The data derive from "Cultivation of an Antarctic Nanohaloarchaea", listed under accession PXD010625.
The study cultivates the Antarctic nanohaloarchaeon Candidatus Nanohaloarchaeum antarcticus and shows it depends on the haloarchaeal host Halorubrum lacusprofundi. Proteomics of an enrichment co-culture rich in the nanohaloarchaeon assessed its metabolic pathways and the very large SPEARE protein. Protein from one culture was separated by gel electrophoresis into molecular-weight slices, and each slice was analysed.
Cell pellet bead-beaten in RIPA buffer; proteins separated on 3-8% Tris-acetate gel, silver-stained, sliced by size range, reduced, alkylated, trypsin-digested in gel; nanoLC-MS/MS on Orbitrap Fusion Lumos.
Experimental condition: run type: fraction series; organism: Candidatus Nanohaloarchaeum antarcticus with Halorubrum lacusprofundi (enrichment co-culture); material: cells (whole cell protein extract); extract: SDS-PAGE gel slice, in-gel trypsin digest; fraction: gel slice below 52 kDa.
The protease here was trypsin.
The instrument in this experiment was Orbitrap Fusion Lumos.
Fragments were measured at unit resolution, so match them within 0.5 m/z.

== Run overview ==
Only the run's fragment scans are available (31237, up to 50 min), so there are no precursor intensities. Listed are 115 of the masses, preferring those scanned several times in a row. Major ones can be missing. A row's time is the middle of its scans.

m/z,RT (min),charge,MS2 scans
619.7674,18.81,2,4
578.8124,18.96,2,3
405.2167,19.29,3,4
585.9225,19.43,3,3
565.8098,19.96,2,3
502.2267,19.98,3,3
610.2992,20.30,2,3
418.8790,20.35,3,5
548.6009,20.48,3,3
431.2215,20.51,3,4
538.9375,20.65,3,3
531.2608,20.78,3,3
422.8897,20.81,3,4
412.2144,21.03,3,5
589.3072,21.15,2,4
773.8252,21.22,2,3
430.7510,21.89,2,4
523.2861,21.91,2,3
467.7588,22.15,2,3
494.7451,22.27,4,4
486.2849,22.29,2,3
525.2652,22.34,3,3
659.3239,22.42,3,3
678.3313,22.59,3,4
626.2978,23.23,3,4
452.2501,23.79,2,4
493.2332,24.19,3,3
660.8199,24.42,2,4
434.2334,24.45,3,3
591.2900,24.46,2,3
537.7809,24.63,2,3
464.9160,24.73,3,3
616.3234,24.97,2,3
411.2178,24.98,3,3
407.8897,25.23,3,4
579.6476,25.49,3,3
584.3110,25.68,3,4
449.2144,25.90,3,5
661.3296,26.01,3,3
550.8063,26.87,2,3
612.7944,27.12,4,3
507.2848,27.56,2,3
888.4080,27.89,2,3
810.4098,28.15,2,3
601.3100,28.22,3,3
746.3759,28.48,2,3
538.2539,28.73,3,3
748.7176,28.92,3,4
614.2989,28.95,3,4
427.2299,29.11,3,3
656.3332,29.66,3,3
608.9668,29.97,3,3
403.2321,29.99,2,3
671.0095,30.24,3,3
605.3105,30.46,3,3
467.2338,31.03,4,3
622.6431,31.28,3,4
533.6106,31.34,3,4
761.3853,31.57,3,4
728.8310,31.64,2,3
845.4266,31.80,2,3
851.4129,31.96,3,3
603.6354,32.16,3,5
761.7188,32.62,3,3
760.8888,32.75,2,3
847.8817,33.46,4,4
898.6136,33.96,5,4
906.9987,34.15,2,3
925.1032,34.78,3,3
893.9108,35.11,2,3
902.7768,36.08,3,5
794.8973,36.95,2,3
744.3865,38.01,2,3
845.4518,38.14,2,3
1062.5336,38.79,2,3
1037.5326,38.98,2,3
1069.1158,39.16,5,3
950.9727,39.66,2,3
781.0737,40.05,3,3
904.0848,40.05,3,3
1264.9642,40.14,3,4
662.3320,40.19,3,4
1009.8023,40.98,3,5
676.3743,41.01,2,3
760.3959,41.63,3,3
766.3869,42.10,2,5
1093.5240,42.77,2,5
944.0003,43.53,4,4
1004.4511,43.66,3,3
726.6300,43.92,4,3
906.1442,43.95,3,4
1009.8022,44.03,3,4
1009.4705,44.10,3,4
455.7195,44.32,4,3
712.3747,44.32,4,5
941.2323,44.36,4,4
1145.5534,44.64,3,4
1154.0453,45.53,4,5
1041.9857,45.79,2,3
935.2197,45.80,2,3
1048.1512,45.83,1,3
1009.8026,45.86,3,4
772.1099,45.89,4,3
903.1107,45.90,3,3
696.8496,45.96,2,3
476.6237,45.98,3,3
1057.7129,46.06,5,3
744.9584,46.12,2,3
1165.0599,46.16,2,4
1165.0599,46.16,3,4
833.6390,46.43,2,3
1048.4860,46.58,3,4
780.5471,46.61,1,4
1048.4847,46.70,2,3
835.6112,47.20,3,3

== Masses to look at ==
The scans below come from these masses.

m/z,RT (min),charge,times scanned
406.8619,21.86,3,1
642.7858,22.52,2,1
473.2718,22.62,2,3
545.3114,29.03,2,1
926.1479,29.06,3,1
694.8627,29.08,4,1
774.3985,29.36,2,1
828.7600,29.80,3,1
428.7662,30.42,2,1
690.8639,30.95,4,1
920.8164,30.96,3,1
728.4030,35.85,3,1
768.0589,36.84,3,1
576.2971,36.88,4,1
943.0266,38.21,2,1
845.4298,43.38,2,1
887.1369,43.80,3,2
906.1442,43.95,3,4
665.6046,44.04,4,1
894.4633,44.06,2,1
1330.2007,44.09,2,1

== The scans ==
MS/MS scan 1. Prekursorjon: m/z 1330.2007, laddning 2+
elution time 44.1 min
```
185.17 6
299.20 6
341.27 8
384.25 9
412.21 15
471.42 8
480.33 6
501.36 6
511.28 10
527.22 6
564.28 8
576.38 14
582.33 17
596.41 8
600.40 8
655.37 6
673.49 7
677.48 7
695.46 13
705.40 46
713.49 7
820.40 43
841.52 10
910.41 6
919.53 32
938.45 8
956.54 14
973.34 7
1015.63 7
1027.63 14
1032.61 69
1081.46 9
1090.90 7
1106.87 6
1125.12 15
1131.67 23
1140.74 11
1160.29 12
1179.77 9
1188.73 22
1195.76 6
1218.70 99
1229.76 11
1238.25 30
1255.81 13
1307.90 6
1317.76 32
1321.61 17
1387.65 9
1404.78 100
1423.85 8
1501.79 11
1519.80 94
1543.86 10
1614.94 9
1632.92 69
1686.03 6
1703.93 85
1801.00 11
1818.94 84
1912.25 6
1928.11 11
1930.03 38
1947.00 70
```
Fragment annotation: 185.17: b2, 341.27: b4, 384.25: a5, 412.21: b5, 471.42: a6, 576.38: y4, 582.33: b7-H2O, 600.40: b7, 695.46: b8-H2O, 705.40: y5, 713.49: b8, 820.40: y6, 841.52: b9, 919.53: y7, 938.45: b10-H2O, 956.54: b10, 1015.63: y8-NH3, 1027.63: b11, 1032.61: y8, 1081.46: y19++, 1131.67: y9, 1140.74: b12, 1160.29: y21++, 1179.77: y22-H2O++, 1188.73: y22++, 1218.70: y10, 1238.25: y23++, 1255.81: b13, 1317.76: y11, 1404.78: y12, 1423.85: b15-H2O, 1501.79: y13-H2O, 1519.80: y13, 1614.94: y14-H2O, 1632.92: y14, 1686.03: y15-H2O, 1703.93: y15, 1801.00: y16-H2O, 1818.94: y16, 1930.03: y17-NH3, 1947.00: y17
Interpretation: AIVGASTLQDALDSVSVLVDEC[+57.0215]KIR (confidence 99%)

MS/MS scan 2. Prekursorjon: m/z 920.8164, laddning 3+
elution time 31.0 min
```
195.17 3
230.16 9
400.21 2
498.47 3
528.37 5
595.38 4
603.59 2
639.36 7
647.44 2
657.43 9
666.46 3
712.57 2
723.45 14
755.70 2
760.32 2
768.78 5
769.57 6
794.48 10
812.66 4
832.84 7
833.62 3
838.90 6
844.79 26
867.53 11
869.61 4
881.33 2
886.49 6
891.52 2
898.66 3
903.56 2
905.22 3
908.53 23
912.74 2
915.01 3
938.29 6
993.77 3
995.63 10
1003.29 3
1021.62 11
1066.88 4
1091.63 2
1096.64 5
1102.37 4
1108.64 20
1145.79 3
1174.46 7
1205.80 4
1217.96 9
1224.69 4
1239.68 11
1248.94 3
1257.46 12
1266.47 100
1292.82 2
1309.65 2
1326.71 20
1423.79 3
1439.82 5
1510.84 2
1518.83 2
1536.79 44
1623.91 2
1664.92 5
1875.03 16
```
Fragment annotation: 230.16: b2, 595.38: y5, 666.46: y6, 723.45: y7, 794.48: y8, 844.79: y25+++, 886.49: b9, 891.52: y9-NH3, 908.53: y9, 915.01: parent-H2O+++, 938.29: y18++, 993.77: y19-H2O++, 1021.62: y10, 1066.88: y20++, 1091.63: y11-NH3, 1096.64: b11, 1102.37: y21++, 1108.64: y11, 1145.79: y22++, 1174.46: y23++, 1217.96: y24++, 1224.69: b12, 1239.68: y12, 1257.46: y25-H2O++, 1266.47: y25++, 1326.71: y13, 1439.82: y14, 1518.83: y15-H2O, 1536.79: y15, 1664.92: y16, 1875.03: y18
Interpretation: TQPSGSAKEPIKPLSMSLNAGASYVAR (confidence 99%)

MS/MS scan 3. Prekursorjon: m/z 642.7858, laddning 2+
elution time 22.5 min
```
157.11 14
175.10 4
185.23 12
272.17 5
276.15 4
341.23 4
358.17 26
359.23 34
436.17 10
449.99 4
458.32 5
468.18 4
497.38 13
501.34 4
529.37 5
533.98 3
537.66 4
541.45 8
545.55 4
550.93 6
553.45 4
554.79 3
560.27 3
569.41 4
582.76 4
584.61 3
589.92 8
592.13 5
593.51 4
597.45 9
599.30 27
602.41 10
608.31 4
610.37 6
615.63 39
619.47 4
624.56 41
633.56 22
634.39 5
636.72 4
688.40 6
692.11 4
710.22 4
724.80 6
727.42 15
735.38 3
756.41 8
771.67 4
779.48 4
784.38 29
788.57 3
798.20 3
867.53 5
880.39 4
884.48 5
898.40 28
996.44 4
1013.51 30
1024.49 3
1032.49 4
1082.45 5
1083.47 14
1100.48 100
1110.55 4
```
Fragment annotation: 157.11: y1-H2O or a2, 175.10: y1, 185.23: b2, 272.17: b3, 276.15: y2, 359.23: a4, 436.17: y3, 501.34: b5, 550.93: y9++, 599.30: y4, 727.42: y5, 784.38: y6, 880.39: y7-H2O, 898.40: y7, 996.44: y8-NH3, 1013.51: y8, 1083.47: y9-NH3, 1100.48: y9, 1110.55: b10
Interpretation: ALSDNGQYC[+57.0215]TR (confidence 99%)

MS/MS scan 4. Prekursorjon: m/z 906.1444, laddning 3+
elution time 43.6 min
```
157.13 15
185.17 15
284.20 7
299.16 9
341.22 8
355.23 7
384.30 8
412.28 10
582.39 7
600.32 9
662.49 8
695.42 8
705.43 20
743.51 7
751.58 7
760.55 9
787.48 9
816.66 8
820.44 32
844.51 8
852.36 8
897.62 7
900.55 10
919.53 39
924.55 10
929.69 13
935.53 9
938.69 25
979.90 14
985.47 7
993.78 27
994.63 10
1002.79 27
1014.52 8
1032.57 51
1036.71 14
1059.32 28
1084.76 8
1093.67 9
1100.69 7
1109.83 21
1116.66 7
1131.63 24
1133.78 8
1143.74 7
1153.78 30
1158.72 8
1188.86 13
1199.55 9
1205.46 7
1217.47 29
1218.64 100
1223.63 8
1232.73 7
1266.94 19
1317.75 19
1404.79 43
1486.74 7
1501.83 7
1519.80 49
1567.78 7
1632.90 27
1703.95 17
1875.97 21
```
Compared with scan 1, this peptide measures about 57.02 Da heavier. Recurring here: scan 1's y8, y9, y10, y11, y12, y13, y14 and y15. Shifted by that mass, divided by the ion's charge: that scan's b11 to 1084.76, y16 to 1875.97, y19++ to 1109.83, y21++ to 1188.86, y22++ to 1217.47.
Fragment annotation: 157.13: a2 or y1-H2O, 185.17: b2, 284.20: b3, 341.22: b4, 384.30: a5, 412.28: b5, 582.39: b7-H2O, 600.32: b7, 695.42: b8-H2O, 705.43: y5, 751.58: y13-H2O++, 760.55: y13++, 820.44: y6, 852.36: y15++, 900.55: parent-H2O+++, 919.53: y7, 929.69: y16-H2O++, 938.69: y16++, 985.47: a10, 1002.79: y17++, 1014.52: y8-H2O, 1032.57: y8, 1059.32: y18++, 1084.76: b11, 1100.69: y19-H2O++, 1109.83: y19++, 1131.63: y9, 1188.86: y21++, 1217.47: y22++, 1218.64: y10, 1266.94: y23++, 1317.75: y11, 1404.79: y12, 1501.83: y13-H2O, 1519.80: y13, 1567.78: b16-H2O, 1632.90: y14, 1703.95: y15, 1875.97: y16
Interpretation: AIVGASTLQD[+57.0215]ALDSVSVLVDEC[+57.0215]KIR (confidence 90%)

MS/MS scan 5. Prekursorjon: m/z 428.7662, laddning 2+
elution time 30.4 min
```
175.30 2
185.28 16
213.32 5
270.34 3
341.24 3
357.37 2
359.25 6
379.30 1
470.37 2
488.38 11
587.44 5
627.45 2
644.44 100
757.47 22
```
Fragment annotation: 175.30: y1, 185.28: a2, 213.32: b2, 359.25: y3, 488.38: y4, 587.44: y5, 627.45: y6-NH3, 644.44: y6, 757.47: y7
Interpretation: VLGVEALR (confidence 98%)

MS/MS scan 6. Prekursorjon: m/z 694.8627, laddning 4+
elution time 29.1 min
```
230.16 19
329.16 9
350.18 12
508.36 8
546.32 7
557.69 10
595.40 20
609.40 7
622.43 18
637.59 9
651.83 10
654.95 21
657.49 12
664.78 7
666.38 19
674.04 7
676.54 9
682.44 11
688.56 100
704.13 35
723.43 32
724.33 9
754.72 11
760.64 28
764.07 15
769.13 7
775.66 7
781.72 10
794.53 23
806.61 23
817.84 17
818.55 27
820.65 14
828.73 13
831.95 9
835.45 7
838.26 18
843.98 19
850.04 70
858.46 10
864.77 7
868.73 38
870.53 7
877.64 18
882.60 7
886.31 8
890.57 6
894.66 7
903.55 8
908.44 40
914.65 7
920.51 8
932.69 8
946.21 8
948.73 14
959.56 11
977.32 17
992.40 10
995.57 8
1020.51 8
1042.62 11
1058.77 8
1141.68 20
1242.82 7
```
Compared with scan 2, this peptide measures about 15.99 Da heavier. Recurring here: scan 2's b2, y5, y6, y7, y8 and y9. Moved by the same mass, divided by the ion's charge: scan 2's y18++ to 946.21, y25+++ to 850.04.
Fragment annotation: 230.16: b2, 508.36: y4, 595.40: y5, 666.38: y6, 674.04: y19+++, 723.43: y7, 724.33: y7 isotope, 794.53: y8, 831.95: y16-H2O++, 850.04: y25+++, 858.46: a9, 890.57: y9-H2O, 908.44: y9, 946.21: y18++, 992.40: b19++
Interpretation: TQPSGSAKEPIKPLSM[+15.9949]SLNAGASYVAR (confidence 90%)

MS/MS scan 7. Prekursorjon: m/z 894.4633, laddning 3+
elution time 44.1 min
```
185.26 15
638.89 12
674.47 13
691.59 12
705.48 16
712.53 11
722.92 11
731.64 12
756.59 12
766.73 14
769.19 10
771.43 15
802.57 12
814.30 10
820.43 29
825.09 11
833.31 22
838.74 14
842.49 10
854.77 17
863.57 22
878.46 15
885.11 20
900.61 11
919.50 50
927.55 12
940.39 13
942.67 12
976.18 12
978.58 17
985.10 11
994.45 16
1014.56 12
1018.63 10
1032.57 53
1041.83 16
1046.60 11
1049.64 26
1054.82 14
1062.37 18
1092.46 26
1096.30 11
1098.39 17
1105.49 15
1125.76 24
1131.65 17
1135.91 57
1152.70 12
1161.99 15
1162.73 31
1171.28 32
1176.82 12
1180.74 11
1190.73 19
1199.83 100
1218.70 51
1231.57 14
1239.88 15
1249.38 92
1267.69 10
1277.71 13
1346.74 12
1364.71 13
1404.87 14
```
Relative to scan 1, this peptide measures about 21.98 Da heavier. Recurring here: scan 1's b2, y5, y6, y7, y8, y9, y10 and y12. Moved by the same mass, divided by the ion's charge: scan 1's b10 to 978.58, b11 to 1049.64, b12 to 1162.73, b13 to 1277.71, y21++ to 1171.28.
Fragment annotation: 185.26: b2, 705.48: y5, 820.43: y6, 833.31: y23+++, 919.50: y7, 976.18: y17-H2O++, 978.58: b10, 985.10: y17++, 1014.56: y8-H2O, 1032.57: y8, 1041.83: y18++, 1049.64: b11, 1131.65: y9, 1135.91: y20++, 1162.73: b12, 1171.28: y21++, 1199.83: y22++, 1218.70: y10, 1249.38: y23++, 1277.71: b13, 1346.74: b14-H2O, 1364.71: b14, 1404.87: y12
Interpretation: AIVGASTLQDALDSVSVLVDEC[+57.0215]KIR, carrying a sodium ion in place of a proton (+21.982 Da) at an undetermined site (confidence 90%)

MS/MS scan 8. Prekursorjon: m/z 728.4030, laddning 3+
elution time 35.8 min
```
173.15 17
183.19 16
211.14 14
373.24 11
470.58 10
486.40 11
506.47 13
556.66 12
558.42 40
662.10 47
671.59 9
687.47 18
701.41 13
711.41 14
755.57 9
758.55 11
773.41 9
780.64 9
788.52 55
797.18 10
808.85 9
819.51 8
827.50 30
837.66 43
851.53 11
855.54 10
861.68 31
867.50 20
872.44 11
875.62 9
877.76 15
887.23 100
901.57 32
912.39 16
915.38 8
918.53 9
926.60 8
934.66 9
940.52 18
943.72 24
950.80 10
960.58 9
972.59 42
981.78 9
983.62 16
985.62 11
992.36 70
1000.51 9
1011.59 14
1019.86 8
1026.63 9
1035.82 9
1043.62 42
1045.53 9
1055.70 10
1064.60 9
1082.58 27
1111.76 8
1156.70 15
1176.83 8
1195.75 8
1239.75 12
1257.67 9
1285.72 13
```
Fragment annotation: 173.15: a2, 183.19: b2-H2O, 558.42: y5, 662.10: y19+++, 687.47: y6, 758.55: y14++, 788.52: y7, 808.85: y15++, 837.66: y16++, 861.68: b17++, 887.23: y17++, 901.57: y8, 943.72: y18++, 972.59: y9, 992.36: y19++, 1026.63: y10-NH3, 1043.62: y10, 1156.70: y11, 1285.72: y12
Interpretation: TVPIVGTTEELAAITEPGTKR (confidence 99%)

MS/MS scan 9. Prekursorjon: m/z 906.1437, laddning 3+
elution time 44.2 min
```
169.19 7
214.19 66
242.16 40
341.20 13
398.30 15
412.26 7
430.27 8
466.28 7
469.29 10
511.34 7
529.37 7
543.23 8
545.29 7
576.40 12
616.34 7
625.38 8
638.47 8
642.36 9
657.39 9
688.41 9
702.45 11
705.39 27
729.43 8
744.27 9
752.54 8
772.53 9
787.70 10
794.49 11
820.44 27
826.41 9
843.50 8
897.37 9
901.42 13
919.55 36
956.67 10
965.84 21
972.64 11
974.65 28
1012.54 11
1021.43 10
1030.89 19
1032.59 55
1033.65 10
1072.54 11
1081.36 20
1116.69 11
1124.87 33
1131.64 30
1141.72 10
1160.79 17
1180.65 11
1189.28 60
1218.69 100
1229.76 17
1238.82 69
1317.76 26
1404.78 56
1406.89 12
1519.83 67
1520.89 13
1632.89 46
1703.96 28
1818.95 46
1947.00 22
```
Same precursor as scan 4. A modification may sit on another residue here, which would move the fragments between the two sites. Shared peaks include that scan's y8, y9, y10, y11, y12, y13, y14 and y15.
Fragment annotation: 214.19: a2, 242.16: b2, 341.20: b3, 398.30: b4, 469.29: b5, 545.29: y14+++, 576.40: y4, 657.39: b7, 688.41: y5-NH3, 705.39: y5, 752.54: b8-H2O, 820.44: y6, 919.55: y7, 1030.89: y18++, 1032.59: y8, 1033.65: y8 isotope, 1072.54: y19-NH3++ or y19-H2O++, 1081.36: y19++, 1124.87: y20++, 1131.64: y9, 1218.69: y10, 1317.76: y11, 1404.78: y12, 1519.83: y13, 1520.89: y13 isotope, 1632.89: y14, 1703.96: y15, 1818.95: y16, 1947.00: y17
Interpretation: [+57.0215]-AIVGASTLQDALDSVSVLVDEC[+57.0215]KIR (confidence 65%)

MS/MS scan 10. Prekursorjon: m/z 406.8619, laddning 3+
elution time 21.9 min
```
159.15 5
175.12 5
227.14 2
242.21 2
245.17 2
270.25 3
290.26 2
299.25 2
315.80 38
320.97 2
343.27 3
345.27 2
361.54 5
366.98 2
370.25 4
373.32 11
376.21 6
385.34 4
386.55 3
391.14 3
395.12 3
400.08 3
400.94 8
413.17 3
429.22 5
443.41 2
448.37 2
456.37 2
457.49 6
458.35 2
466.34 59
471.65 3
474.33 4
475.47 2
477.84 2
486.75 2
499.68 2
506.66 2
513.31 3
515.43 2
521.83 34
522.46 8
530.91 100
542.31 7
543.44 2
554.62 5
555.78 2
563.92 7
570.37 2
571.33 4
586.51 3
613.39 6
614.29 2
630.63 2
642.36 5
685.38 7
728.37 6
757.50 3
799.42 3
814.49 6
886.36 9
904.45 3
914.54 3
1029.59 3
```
Fragment annotation: 159.15: b2, 175.12: y1, 315.80: y5++, 373.32: y6++, 400.94: parent-H2O+++, 429.22: y3-NH3, 466.34: y8++, 474.33: b5, 521.83: y9-H2O++, 522.46: y9-NH3++ or b10++, 530.91: y9++, 542.31: y4-NH3, 543.44: y4-NH3 isotope
Interpretation: GTEDADALRDR (confidence 95%)

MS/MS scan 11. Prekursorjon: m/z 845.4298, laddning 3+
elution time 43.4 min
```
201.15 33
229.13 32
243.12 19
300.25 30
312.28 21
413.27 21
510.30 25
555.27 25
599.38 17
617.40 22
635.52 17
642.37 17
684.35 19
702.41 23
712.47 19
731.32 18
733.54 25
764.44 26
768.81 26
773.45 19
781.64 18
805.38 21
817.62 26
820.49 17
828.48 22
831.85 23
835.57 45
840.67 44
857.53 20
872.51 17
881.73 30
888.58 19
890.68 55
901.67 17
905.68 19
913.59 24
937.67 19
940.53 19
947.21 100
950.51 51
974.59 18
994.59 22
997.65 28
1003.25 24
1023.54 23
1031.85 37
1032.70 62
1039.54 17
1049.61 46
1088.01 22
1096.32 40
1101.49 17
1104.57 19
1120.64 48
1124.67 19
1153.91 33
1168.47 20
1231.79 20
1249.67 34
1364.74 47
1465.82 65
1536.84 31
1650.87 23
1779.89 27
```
Fragment annotation: 201.15: a2, 229.13: b2, 510.30: b5-H2O, 599.38: y5-H2O, 617.40: y5, 733.54: y13++, 764.44: y6, 768.81: y14++, 835.57: y7, 890.68: y16++, 947.21: y17++, 950.51: y8, 994.59: y18-H2O++, 997.65: b9, 1031.85: y19++, 1049.61: y9, 1096.32: y20++, 1120.64: y10, 1249.67: y11, 1364.74: y12, 1465.82: y13, 1536.84: y14, 1650.87: y15, 1779.89: y16
Interpretation: EVLEGIIENATDEAVDAFKDQVK isolated at M+1 (confidence 99%)

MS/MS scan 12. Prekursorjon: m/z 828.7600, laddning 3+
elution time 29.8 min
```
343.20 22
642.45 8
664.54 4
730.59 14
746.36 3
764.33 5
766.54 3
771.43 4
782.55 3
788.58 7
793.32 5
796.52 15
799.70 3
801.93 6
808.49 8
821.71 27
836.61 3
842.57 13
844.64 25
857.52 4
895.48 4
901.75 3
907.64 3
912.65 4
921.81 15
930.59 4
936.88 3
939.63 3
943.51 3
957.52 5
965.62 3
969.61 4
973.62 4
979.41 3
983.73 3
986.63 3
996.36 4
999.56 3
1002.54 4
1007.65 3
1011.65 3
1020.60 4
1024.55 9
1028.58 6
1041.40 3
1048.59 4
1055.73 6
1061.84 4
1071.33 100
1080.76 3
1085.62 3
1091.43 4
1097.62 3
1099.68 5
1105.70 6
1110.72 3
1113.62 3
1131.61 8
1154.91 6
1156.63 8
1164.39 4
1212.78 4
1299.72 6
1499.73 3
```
Fragment annotation: 343.20: b3, 642.45: y6, 730.59: y14++, 771.43: y7, 796.52: b8, 821.71: b16++, 842.57: y8, 844.64: y16++, 895.48: b9, 921.81: b18++, 939.63: y9-H2O, 957.52: y9, 1020.60: b20++, 1024.55: b10, 1028.58: y10, 1071.33: y21++, 1099.68: y11, 1105.70: b22++, 1156.63: y12
Interpretation: RADPAVADVEFRGAADAEPTAVVR isolated at M+1 (confidence 99%)

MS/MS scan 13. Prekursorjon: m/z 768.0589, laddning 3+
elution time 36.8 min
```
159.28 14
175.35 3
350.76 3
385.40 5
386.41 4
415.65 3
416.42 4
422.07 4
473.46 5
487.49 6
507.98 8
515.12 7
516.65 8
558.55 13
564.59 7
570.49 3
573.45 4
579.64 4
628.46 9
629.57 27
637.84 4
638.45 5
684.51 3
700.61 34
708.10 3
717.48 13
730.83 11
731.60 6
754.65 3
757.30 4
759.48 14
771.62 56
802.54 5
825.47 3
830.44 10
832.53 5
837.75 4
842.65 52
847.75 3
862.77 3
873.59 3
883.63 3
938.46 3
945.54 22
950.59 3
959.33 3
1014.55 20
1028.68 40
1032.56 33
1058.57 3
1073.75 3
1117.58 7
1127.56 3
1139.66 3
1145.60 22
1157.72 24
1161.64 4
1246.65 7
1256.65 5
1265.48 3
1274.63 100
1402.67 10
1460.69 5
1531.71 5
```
Fragment annotation: 159.28: imm. W, 175.35: y1, 385.40: b3, 416.42: y3, 422.07: y9++, 473.46: b9++, 487.49: y4, 507.98: b10-H2O++, 516.65: b10++, 558.55: y5, 570.49: y11-H2O++, 573.45: b11++, 579.64: y11++, 628.46: b6, 629.57: y6, 637.84: b12++, 700.61: y7, 730.83: b13++, 754.65: y8-NH3, 759.48: b7, 771.62: y8, 830.44: b8, 842.65: y9, 945.54: b9, 950.59: y19-H2O++, 1014.55: b10-H2O, 1028.68: y10, 1032.56: b10, 1073.75: y21++, 1145.60: b11, 1157.72: y11, 1256.65: b12-H2O, 1274.63: b12, 1460.69: b13, 1531.71: b14
Interpretation: RIDGGEMADSLEWAAAAAALKR (confidence 99%)

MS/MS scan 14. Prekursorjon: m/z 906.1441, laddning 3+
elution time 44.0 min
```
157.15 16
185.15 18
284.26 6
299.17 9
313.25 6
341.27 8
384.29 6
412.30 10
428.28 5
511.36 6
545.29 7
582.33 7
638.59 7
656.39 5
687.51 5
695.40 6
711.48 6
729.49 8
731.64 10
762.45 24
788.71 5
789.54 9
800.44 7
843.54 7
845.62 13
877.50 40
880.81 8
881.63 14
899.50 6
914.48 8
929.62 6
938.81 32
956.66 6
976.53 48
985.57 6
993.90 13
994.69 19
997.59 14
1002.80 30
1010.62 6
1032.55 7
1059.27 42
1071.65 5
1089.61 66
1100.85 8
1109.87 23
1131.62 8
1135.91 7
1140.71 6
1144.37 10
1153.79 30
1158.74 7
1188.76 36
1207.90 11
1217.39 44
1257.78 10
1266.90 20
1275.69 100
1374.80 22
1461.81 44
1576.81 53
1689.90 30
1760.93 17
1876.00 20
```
Fragment annotation: 157.15: a2 or y1-H2O, 185.15: b2, 284.26: b3, 313.25: a4, 341.27: b4, 384.29: a5, 412.30: b5, 545.29: y8++, 582.33: b7-H2O, 638.59: y10++, 695.40: b8-H2O, 731.64: y12++, 762.45: y5, 845.62: y14++, 877.50: y6, 929.62: y16-H2O++, 938.81: y16++, 956.66: b10, 976.53: y7, 993.90: y17-H2O++ or y17-NH3++, 1002.80: y17++, 1010.62: b11-NH3, 1059.27: y18++, 1089.61: y8, 1109.87: y19++, 1140.71: b12, 1144.37: y20-H2O++, 1188.76: y9 or y21++, 1217.39: y22++, 1257.78: y23-H2O++ or y10-H2O, 1266.90: y23++, 1275.69: y10, 1374.80: y11, 1461.81: y12, 1576.81: y13, 1689.90: y14, 1760.93: y15, 1876.00: y16
Interpretation: AIVGASTLQDALDSVSVLVDE[+57.0215]C[+57.0215]KIR (confidence 45%); alternatively AIVGASTLQDALDSVSVLVDEC[+57.0215]K[+57.0215]IR (confidence 20%)
Too few site-determining ions to place the modification firmly.

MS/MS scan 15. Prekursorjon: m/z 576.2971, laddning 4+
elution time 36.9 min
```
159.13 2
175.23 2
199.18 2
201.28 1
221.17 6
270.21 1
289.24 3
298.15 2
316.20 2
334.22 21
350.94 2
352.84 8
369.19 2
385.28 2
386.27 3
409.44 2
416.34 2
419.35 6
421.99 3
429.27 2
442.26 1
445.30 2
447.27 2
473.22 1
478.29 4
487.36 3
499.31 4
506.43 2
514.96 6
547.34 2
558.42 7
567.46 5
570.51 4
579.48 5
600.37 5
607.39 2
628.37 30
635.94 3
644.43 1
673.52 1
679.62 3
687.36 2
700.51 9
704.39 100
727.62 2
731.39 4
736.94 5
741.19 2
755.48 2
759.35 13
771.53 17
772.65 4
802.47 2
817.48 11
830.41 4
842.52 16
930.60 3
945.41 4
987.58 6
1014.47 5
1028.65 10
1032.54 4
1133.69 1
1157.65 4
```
The same neutral mass as scan 13, in a different charge state and at about the same time. Recurring here: scan 13's y5, y7, y8, y9, y9++, y10, y11 and y11++.
Fragment annotation: 159.13: imm. W, 270.21: b2, 385.28: b3, 386.27: y8++, 421.99: y9++, 442.26: b4, 487.36: y4, 499.31: b5, 558.42: y5, 570.51: y11-H2O++, 579.48: y11++, 600.37: a6, 628.37: b6, 635.94: y12++, 679.62: y13++, 700.51: y7, 704.39: b21-H2O+++ or b21-NH3+++, 736.94: y14++, 759.35: b7, 771.53: y8, 830.41: b8, 842.52: y9, 945.41: b9, 1014.47: b10-H2O, 1028.65: y10, 1032.54: b10, 1157.65: y11
Interpretation: RIDGGEMADSLEWAAAAAALKR (confidence 99%)

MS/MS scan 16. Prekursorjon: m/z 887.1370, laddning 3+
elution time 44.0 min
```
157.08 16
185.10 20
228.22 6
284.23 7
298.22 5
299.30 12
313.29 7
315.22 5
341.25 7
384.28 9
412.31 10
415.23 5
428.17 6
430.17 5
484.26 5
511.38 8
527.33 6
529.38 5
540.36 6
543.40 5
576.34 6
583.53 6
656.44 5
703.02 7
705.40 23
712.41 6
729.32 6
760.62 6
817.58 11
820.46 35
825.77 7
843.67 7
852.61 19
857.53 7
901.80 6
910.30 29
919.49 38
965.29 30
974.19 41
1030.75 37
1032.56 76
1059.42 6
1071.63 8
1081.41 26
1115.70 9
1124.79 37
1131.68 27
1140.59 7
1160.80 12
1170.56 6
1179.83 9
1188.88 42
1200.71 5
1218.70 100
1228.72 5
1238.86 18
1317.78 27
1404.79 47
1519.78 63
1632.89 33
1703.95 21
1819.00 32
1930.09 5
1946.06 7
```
The same neutral mass as scan 1, in a different charge state and at about the same time. Shared peaks include scan 1's y11, y12, y13, y14, y15, y16, y19++ and y22++.
Fragment annotation: 157.08: a2 or y1-H2O, 185.10: b2, 284.23: b3, 313.29: a4, 341.25: b4, 384.28: a5, 412.31: b5, 576.34: y4, 703.02: y12++, 705.40: y5, 712.41: b15-H2O++, 760.62: y13++, 820.46: y6, 825.77: y23+++, 843.67: y15-H2O++, 852.61: y15++, 910.30: y16++, 919.49: y7, 965.29: y17-H2O++, 974.19: y17++, 1030.75: y18++, 1032.56: y8, 1081.41: y19++, 1115.70: y20-H2O++, 1124.79: y20++, 1131.68: y9, 1140.59: b12, 1179.83: y22-H2O++, 1188.88: y22++, 1200.71: y10-H2O, 1218.70: y10, 1317.78: y11, 1404.79: y12, 1519.78: y13, 1632.89: y14, 1703.95: y15, 1819.00: y16, 1930.09: y17-NH3
Interpretation: AIVGASTLQDALDSVSVLVDEC[+57.0215]KIR (confidence 99%)

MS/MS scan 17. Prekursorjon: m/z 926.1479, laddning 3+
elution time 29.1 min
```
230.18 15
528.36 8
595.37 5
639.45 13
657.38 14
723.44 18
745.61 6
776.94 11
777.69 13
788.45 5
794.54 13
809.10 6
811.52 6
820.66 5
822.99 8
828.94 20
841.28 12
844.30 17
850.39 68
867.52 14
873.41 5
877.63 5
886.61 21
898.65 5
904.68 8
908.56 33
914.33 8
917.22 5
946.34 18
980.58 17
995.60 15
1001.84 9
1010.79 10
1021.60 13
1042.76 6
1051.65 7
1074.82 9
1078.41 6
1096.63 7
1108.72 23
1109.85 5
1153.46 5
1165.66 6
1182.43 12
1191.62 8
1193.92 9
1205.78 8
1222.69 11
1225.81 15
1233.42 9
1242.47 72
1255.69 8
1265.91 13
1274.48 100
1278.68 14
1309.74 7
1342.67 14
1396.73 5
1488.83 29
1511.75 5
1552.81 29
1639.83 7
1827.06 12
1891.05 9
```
The same neutral mass as scan 6, at another charge and at about the same time. Shared peaks include scan 6's b2, y5, y7, y8, y9 and y18++.
Fragment annotation: 230.18: b2, 595.37: y5, 723.44: y7, 776.94: y15++, 788.45: y23+++, 794.54: y8, 841.28: y16++, 886.61: b9 or y26-H2O+++, 908.56: y9, 946.34: y18++, 1010.79: y19++, 1021.60: y10, 1074.82: y20++, 1096.63: b11, 1108.72: y11, 1109.85: y11 isotope, 1182.43: y23++, 1225.81: y24++, 1255.69: y12, 1274.48: y25++, 1342.67: y13, 1552.81: y15, 1891.05: y18
Interpretation: TQPSGSAKEPIKPLSM[+15.9949]SLNAGASYVAR (confidence 99%)

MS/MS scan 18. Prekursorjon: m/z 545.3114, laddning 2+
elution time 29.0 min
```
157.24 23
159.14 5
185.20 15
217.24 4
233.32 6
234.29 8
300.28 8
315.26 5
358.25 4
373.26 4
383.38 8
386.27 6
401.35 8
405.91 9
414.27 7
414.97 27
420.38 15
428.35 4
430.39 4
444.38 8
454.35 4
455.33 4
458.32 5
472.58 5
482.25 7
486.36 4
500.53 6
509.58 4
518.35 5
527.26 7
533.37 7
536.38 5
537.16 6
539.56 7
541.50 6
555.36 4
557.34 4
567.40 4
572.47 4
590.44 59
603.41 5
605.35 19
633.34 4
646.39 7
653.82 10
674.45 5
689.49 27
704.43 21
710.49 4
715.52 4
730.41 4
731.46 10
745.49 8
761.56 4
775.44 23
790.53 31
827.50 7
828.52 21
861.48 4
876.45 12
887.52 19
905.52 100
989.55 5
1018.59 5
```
Fragment annotation: 157.24: a2, 185.20: b2, 217.24: y2-NH3, 234.29: y2, 300.28: b3, 315.26: y3-H2O, 373.26: a4, 383.38: b4-H2O, 401.35: b4, 420.38: y4, 482.25: b5-H2O, 533.37: y5, 536.38: parent-H2O++, 557.34: b6, 572.47: y6-H2O, 590.44: y6, 689.49: y7, 790.53: y8, 828.52: a9, 887.52: y9-H2O, 905.52: y9, 1018.59: y10
Interpretation: ALDTVGISVSK (confidence 99%)

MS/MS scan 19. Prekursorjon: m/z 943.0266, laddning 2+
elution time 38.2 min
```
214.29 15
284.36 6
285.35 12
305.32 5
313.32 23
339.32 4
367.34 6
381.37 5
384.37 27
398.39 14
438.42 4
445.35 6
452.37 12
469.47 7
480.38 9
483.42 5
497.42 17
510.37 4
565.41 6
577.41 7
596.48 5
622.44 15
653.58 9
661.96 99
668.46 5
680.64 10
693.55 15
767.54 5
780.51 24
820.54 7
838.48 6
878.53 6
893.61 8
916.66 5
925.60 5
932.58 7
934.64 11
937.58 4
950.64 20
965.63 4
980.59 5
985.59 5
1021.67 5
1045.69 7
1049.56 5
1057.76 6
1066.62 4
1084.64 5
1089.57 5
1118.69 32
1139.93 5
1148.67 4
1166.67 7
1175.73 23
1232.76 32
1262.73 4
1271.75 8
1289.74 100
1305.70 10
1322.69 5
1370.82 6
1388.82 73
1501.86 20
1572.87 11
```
Fragment annotation: 214.29: b2, 285.35: a3, 305.32: y3, 313.32: b3, 367.34: b4-NH3, 384.37: b4, 452.37: y4, 469.47: a5, 480.38: b5-NH3, 497.42: b5, 565.41: y5, 596.48: b6, 622.44: y6, 653.58: b7, 693.55: y7 or b8-NH3, 767.54: b9, 780.51: y8, 893.61: y9, 932.58: y10-H2O, 950.64: y10, 1021.67: y11, 1118.69: y12, 1175.73: y13, 1232.76: y14, 1271.75: y15-H2O, 1289.74: y15, 1370.82: y16-H2O, 1388.82: y16, 1501.86: y17, 1572.87: y18
Interpretation: VNVAIVGGGPAGLSAGLFTGK (confidence 99%)

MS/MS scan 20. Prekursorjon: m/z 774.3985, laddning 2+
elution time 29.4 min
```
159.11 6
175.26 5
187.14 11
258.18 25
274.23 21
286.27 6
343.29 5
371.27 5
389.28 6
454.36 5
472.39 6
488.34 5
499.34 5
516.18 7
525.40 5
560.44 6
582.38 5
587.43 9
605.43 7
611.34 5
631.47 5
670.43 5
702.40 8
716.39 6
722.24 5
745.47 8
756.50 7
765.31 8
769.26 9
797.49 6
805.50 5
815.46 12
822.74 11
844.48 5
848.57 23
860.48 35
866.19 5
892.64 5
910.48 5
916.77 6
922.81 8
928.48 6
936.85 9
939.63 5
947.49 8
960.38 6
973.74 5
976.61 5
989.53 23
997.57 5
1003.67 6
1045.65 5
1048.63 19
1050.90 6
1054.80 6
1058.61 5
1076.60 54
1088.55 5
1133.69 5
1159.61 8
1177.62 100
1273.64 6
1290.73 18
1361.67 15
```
Fragment annotation: 159.11: a2, 175.26: y1, 187.14: b2, 258.18: b3, 274.23: y2, 343.29: a4, 389.28: y3, 454.36: b5-H2O, 472.39: b5, 488.34: y4, 587.43: y5, 670.43: b7-H2O, 716.39: y6, 756.50: y7-NH3, 765.31: parent-H2O++, 815.46: b9-NH3, 860.48: y8, 989.53: y9, 1058.61: y10-H2O, 1076.60: y10, 1159.61: b12, 1177.62: y11, 1273.64: y12-NH3, 1290.73: y12, 1361.67: y13
Interpretation: SVAITSESGEVVDVR (confidence 99%)

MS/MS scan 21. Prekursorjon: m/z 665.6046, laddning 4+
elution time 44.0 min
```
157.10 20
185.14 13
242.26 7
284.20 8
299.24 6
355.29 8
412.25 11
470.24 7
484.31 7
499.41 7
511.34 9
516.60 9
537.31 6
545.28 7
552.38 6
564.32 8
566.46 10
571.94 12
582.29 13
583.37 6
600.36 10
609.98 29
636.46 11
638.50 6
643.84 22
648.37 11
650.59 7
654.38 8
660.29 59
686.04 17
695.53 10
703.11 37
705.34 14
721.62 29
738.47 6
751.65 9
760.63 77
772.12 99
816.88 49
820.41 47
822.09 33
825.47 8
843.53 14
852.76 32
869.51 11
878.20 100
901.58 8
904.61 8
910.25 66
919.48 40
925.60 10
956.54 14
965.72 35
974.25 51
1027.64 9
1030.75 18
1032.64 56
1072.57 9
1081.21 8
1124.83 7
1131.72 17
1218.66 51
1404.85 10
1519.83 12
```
Same neutral mass as scan 16, at another charge and at about the same time. Recurring here: that scan's y13, y13++, y15++, y16++, y17++, y18++, y19++ and y20++.
Fragment annotation: 157.10: a2 or y1-H2O, 185.14: b2, 284.20: b3, 412.25: b5, 499.41: b6, 545.28: y14+++, 566.46: y9++, 582.29: b7-H2O, 583.37: b7-H2O isotope, 600.36: b7, 609.98: y10++, 703.11: y12++, 705.34: y5, 721.62: b15++, 751.65: y13-H2O++, 760.63: y13++, 816.88: y14++, 820.41: y6, 843.53: y15-H2O++, 852.76: y15++, 910.25: y16++, 919.48: y7, 956.54: b10, 974.25: y17++, 1027.64: b11, 1030.75: y18++, 1032.64: y8, 1081.21: y19++, 1124.83: y20++, 1131.72: y9, 1218.66: y10, 1404.85: y12, 1519.83: y13
Interpretation: AIVGASTLQDALDSVSVLVDEC[+57.0215]KIR (confidence 99%)

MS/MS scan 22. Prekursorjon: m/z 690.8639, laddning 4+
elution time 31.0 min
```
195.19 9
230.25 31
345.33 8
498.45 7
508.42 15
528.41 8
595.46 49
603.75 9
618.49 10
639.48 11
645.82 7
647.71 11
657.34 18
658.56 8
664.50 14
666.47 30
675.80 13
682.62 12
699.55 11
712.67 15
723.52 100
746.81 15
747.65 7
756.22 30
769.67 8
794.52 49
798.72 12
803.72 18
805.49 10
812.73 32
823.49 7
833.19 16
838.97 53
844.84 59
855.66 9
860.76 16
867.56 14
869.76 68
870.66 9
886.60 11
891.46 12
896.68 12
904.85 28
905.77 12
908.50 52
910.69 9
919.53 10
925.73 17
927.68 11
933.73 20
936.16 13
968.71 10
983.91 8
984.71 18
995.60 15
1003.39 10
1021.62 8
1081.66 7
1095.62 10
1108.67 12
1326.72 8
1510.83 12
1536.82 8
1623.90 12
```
The same neutral mass as scan 2, in a different charge state and at about the same time. The peaks in common include that scan's y7, y8, y9, y10, y11, y13, y15 and y25+++.
Fragment annotation: 230.25: b2, 345.33: y3, 508.42: y4, 595.46: y5, 618.49: b18+++, 666.47: y6, 723.52: y7, 794.52: y8, 833.19: y16++, 844.84: y25+++, 886.60: b9, 891.46: y9-NH3, 908.50: y9, 1021.62: y10, 1108.67: y11, 1326.72: y13, 1536.82: y15
Interpretation: TQPSGSAKEPIKPLSMSLNAGASYVAR (confidence 99%)

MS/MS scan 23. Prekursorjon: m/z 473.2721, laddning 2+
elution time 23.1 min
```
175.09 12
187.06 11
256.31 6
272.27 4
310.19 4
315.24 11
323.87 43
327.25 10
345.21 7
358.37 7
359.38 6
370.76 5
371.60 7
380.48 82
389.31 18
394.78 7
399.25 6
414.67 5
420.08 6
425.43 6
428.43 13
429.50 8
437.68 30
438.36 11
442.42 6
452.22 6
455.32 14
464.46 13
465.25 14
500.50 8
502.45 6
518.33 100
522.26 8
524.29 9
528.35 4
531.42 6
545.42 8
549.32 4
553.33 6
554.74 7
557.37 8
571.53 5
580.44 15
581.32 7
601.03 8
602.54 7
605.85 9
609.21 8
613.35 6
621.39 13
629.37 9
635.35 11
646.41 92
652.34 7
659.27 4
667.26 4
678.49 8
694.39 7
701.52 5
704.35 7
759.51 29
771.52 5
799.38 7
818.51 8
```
Fragment annotation: 175.09: y1, 187.06: b2, 272.27: a3, 323.87: y5++, 380.48: y6++, 389.31: y3, 428.43: b4, 464.46: parent-H2O++, 518.33: y4, 557.37: b5, 629.37: y5-NH3, 646.41: y5, 759.51: y6, 771.52: b7
Interpretation: ADIKETLR (confidence 95%)

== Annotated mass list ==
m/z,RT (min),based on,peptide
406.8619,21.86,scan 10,GTEDADALRDR
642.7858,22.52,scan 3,ALSDNGQYC[+57.0215]TR
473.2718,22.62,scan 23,ADIKETLR
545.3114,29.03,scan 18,ALDTVGISVSK
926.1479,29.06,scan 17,TQPSGSAKEPIKPLSM[+15.9949]SLNAGASYVAR
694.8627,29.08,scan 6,TQPSGSAKEPIKPLSM[+15.9949]SLNAGASYVAR
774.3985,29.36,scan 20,SVAITSESGEVVDVR
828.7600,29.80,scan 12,RADPAVADVEFRGAADAEPTAVVR isolated at M+1
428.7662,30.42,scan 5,VLGVEALR
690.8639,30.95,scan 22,TQPSGSAKEPIKPLSMSLNAGASYVAR
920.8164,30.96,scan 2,TQPSGSAKEPIKPLSMSLNAGASYVAR
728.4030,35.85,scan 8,TVPIVGTTEELAAITEPGTKR
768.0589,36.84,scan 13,RIDGGEMADSLEWAAAAAALKR
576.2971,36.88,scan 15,RIDGGEMADSLEWAAAAAALKR
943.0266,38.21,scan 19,VNVAIVGGGPAGLSAGLFTGK
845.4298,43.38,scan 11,EVLEGIIENATDEAVDAFKDQVK isolated at M+1
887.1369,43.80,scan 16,AIVGASTLQDALDSVSVLVDEC[+57.0215]KIR
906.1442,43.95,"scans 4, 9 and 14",AIVGASTLQD[+57.0215]ALDSVSVLVDEC[+57.0215]KIR
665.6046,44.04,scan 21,AIVGASTLQDALDSVSVLVDEC[+57.0215]KIR
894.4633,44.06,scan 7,"AIVGASTLQDALDSVSVLVDEC[+57.0215]KIR, carrying a sodium ion in place of a proton (+21.982 Da) at an undetermined site"
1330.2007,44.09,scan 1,AIVGASTLQDALDSVSVLVDEC[+57.0215]KIR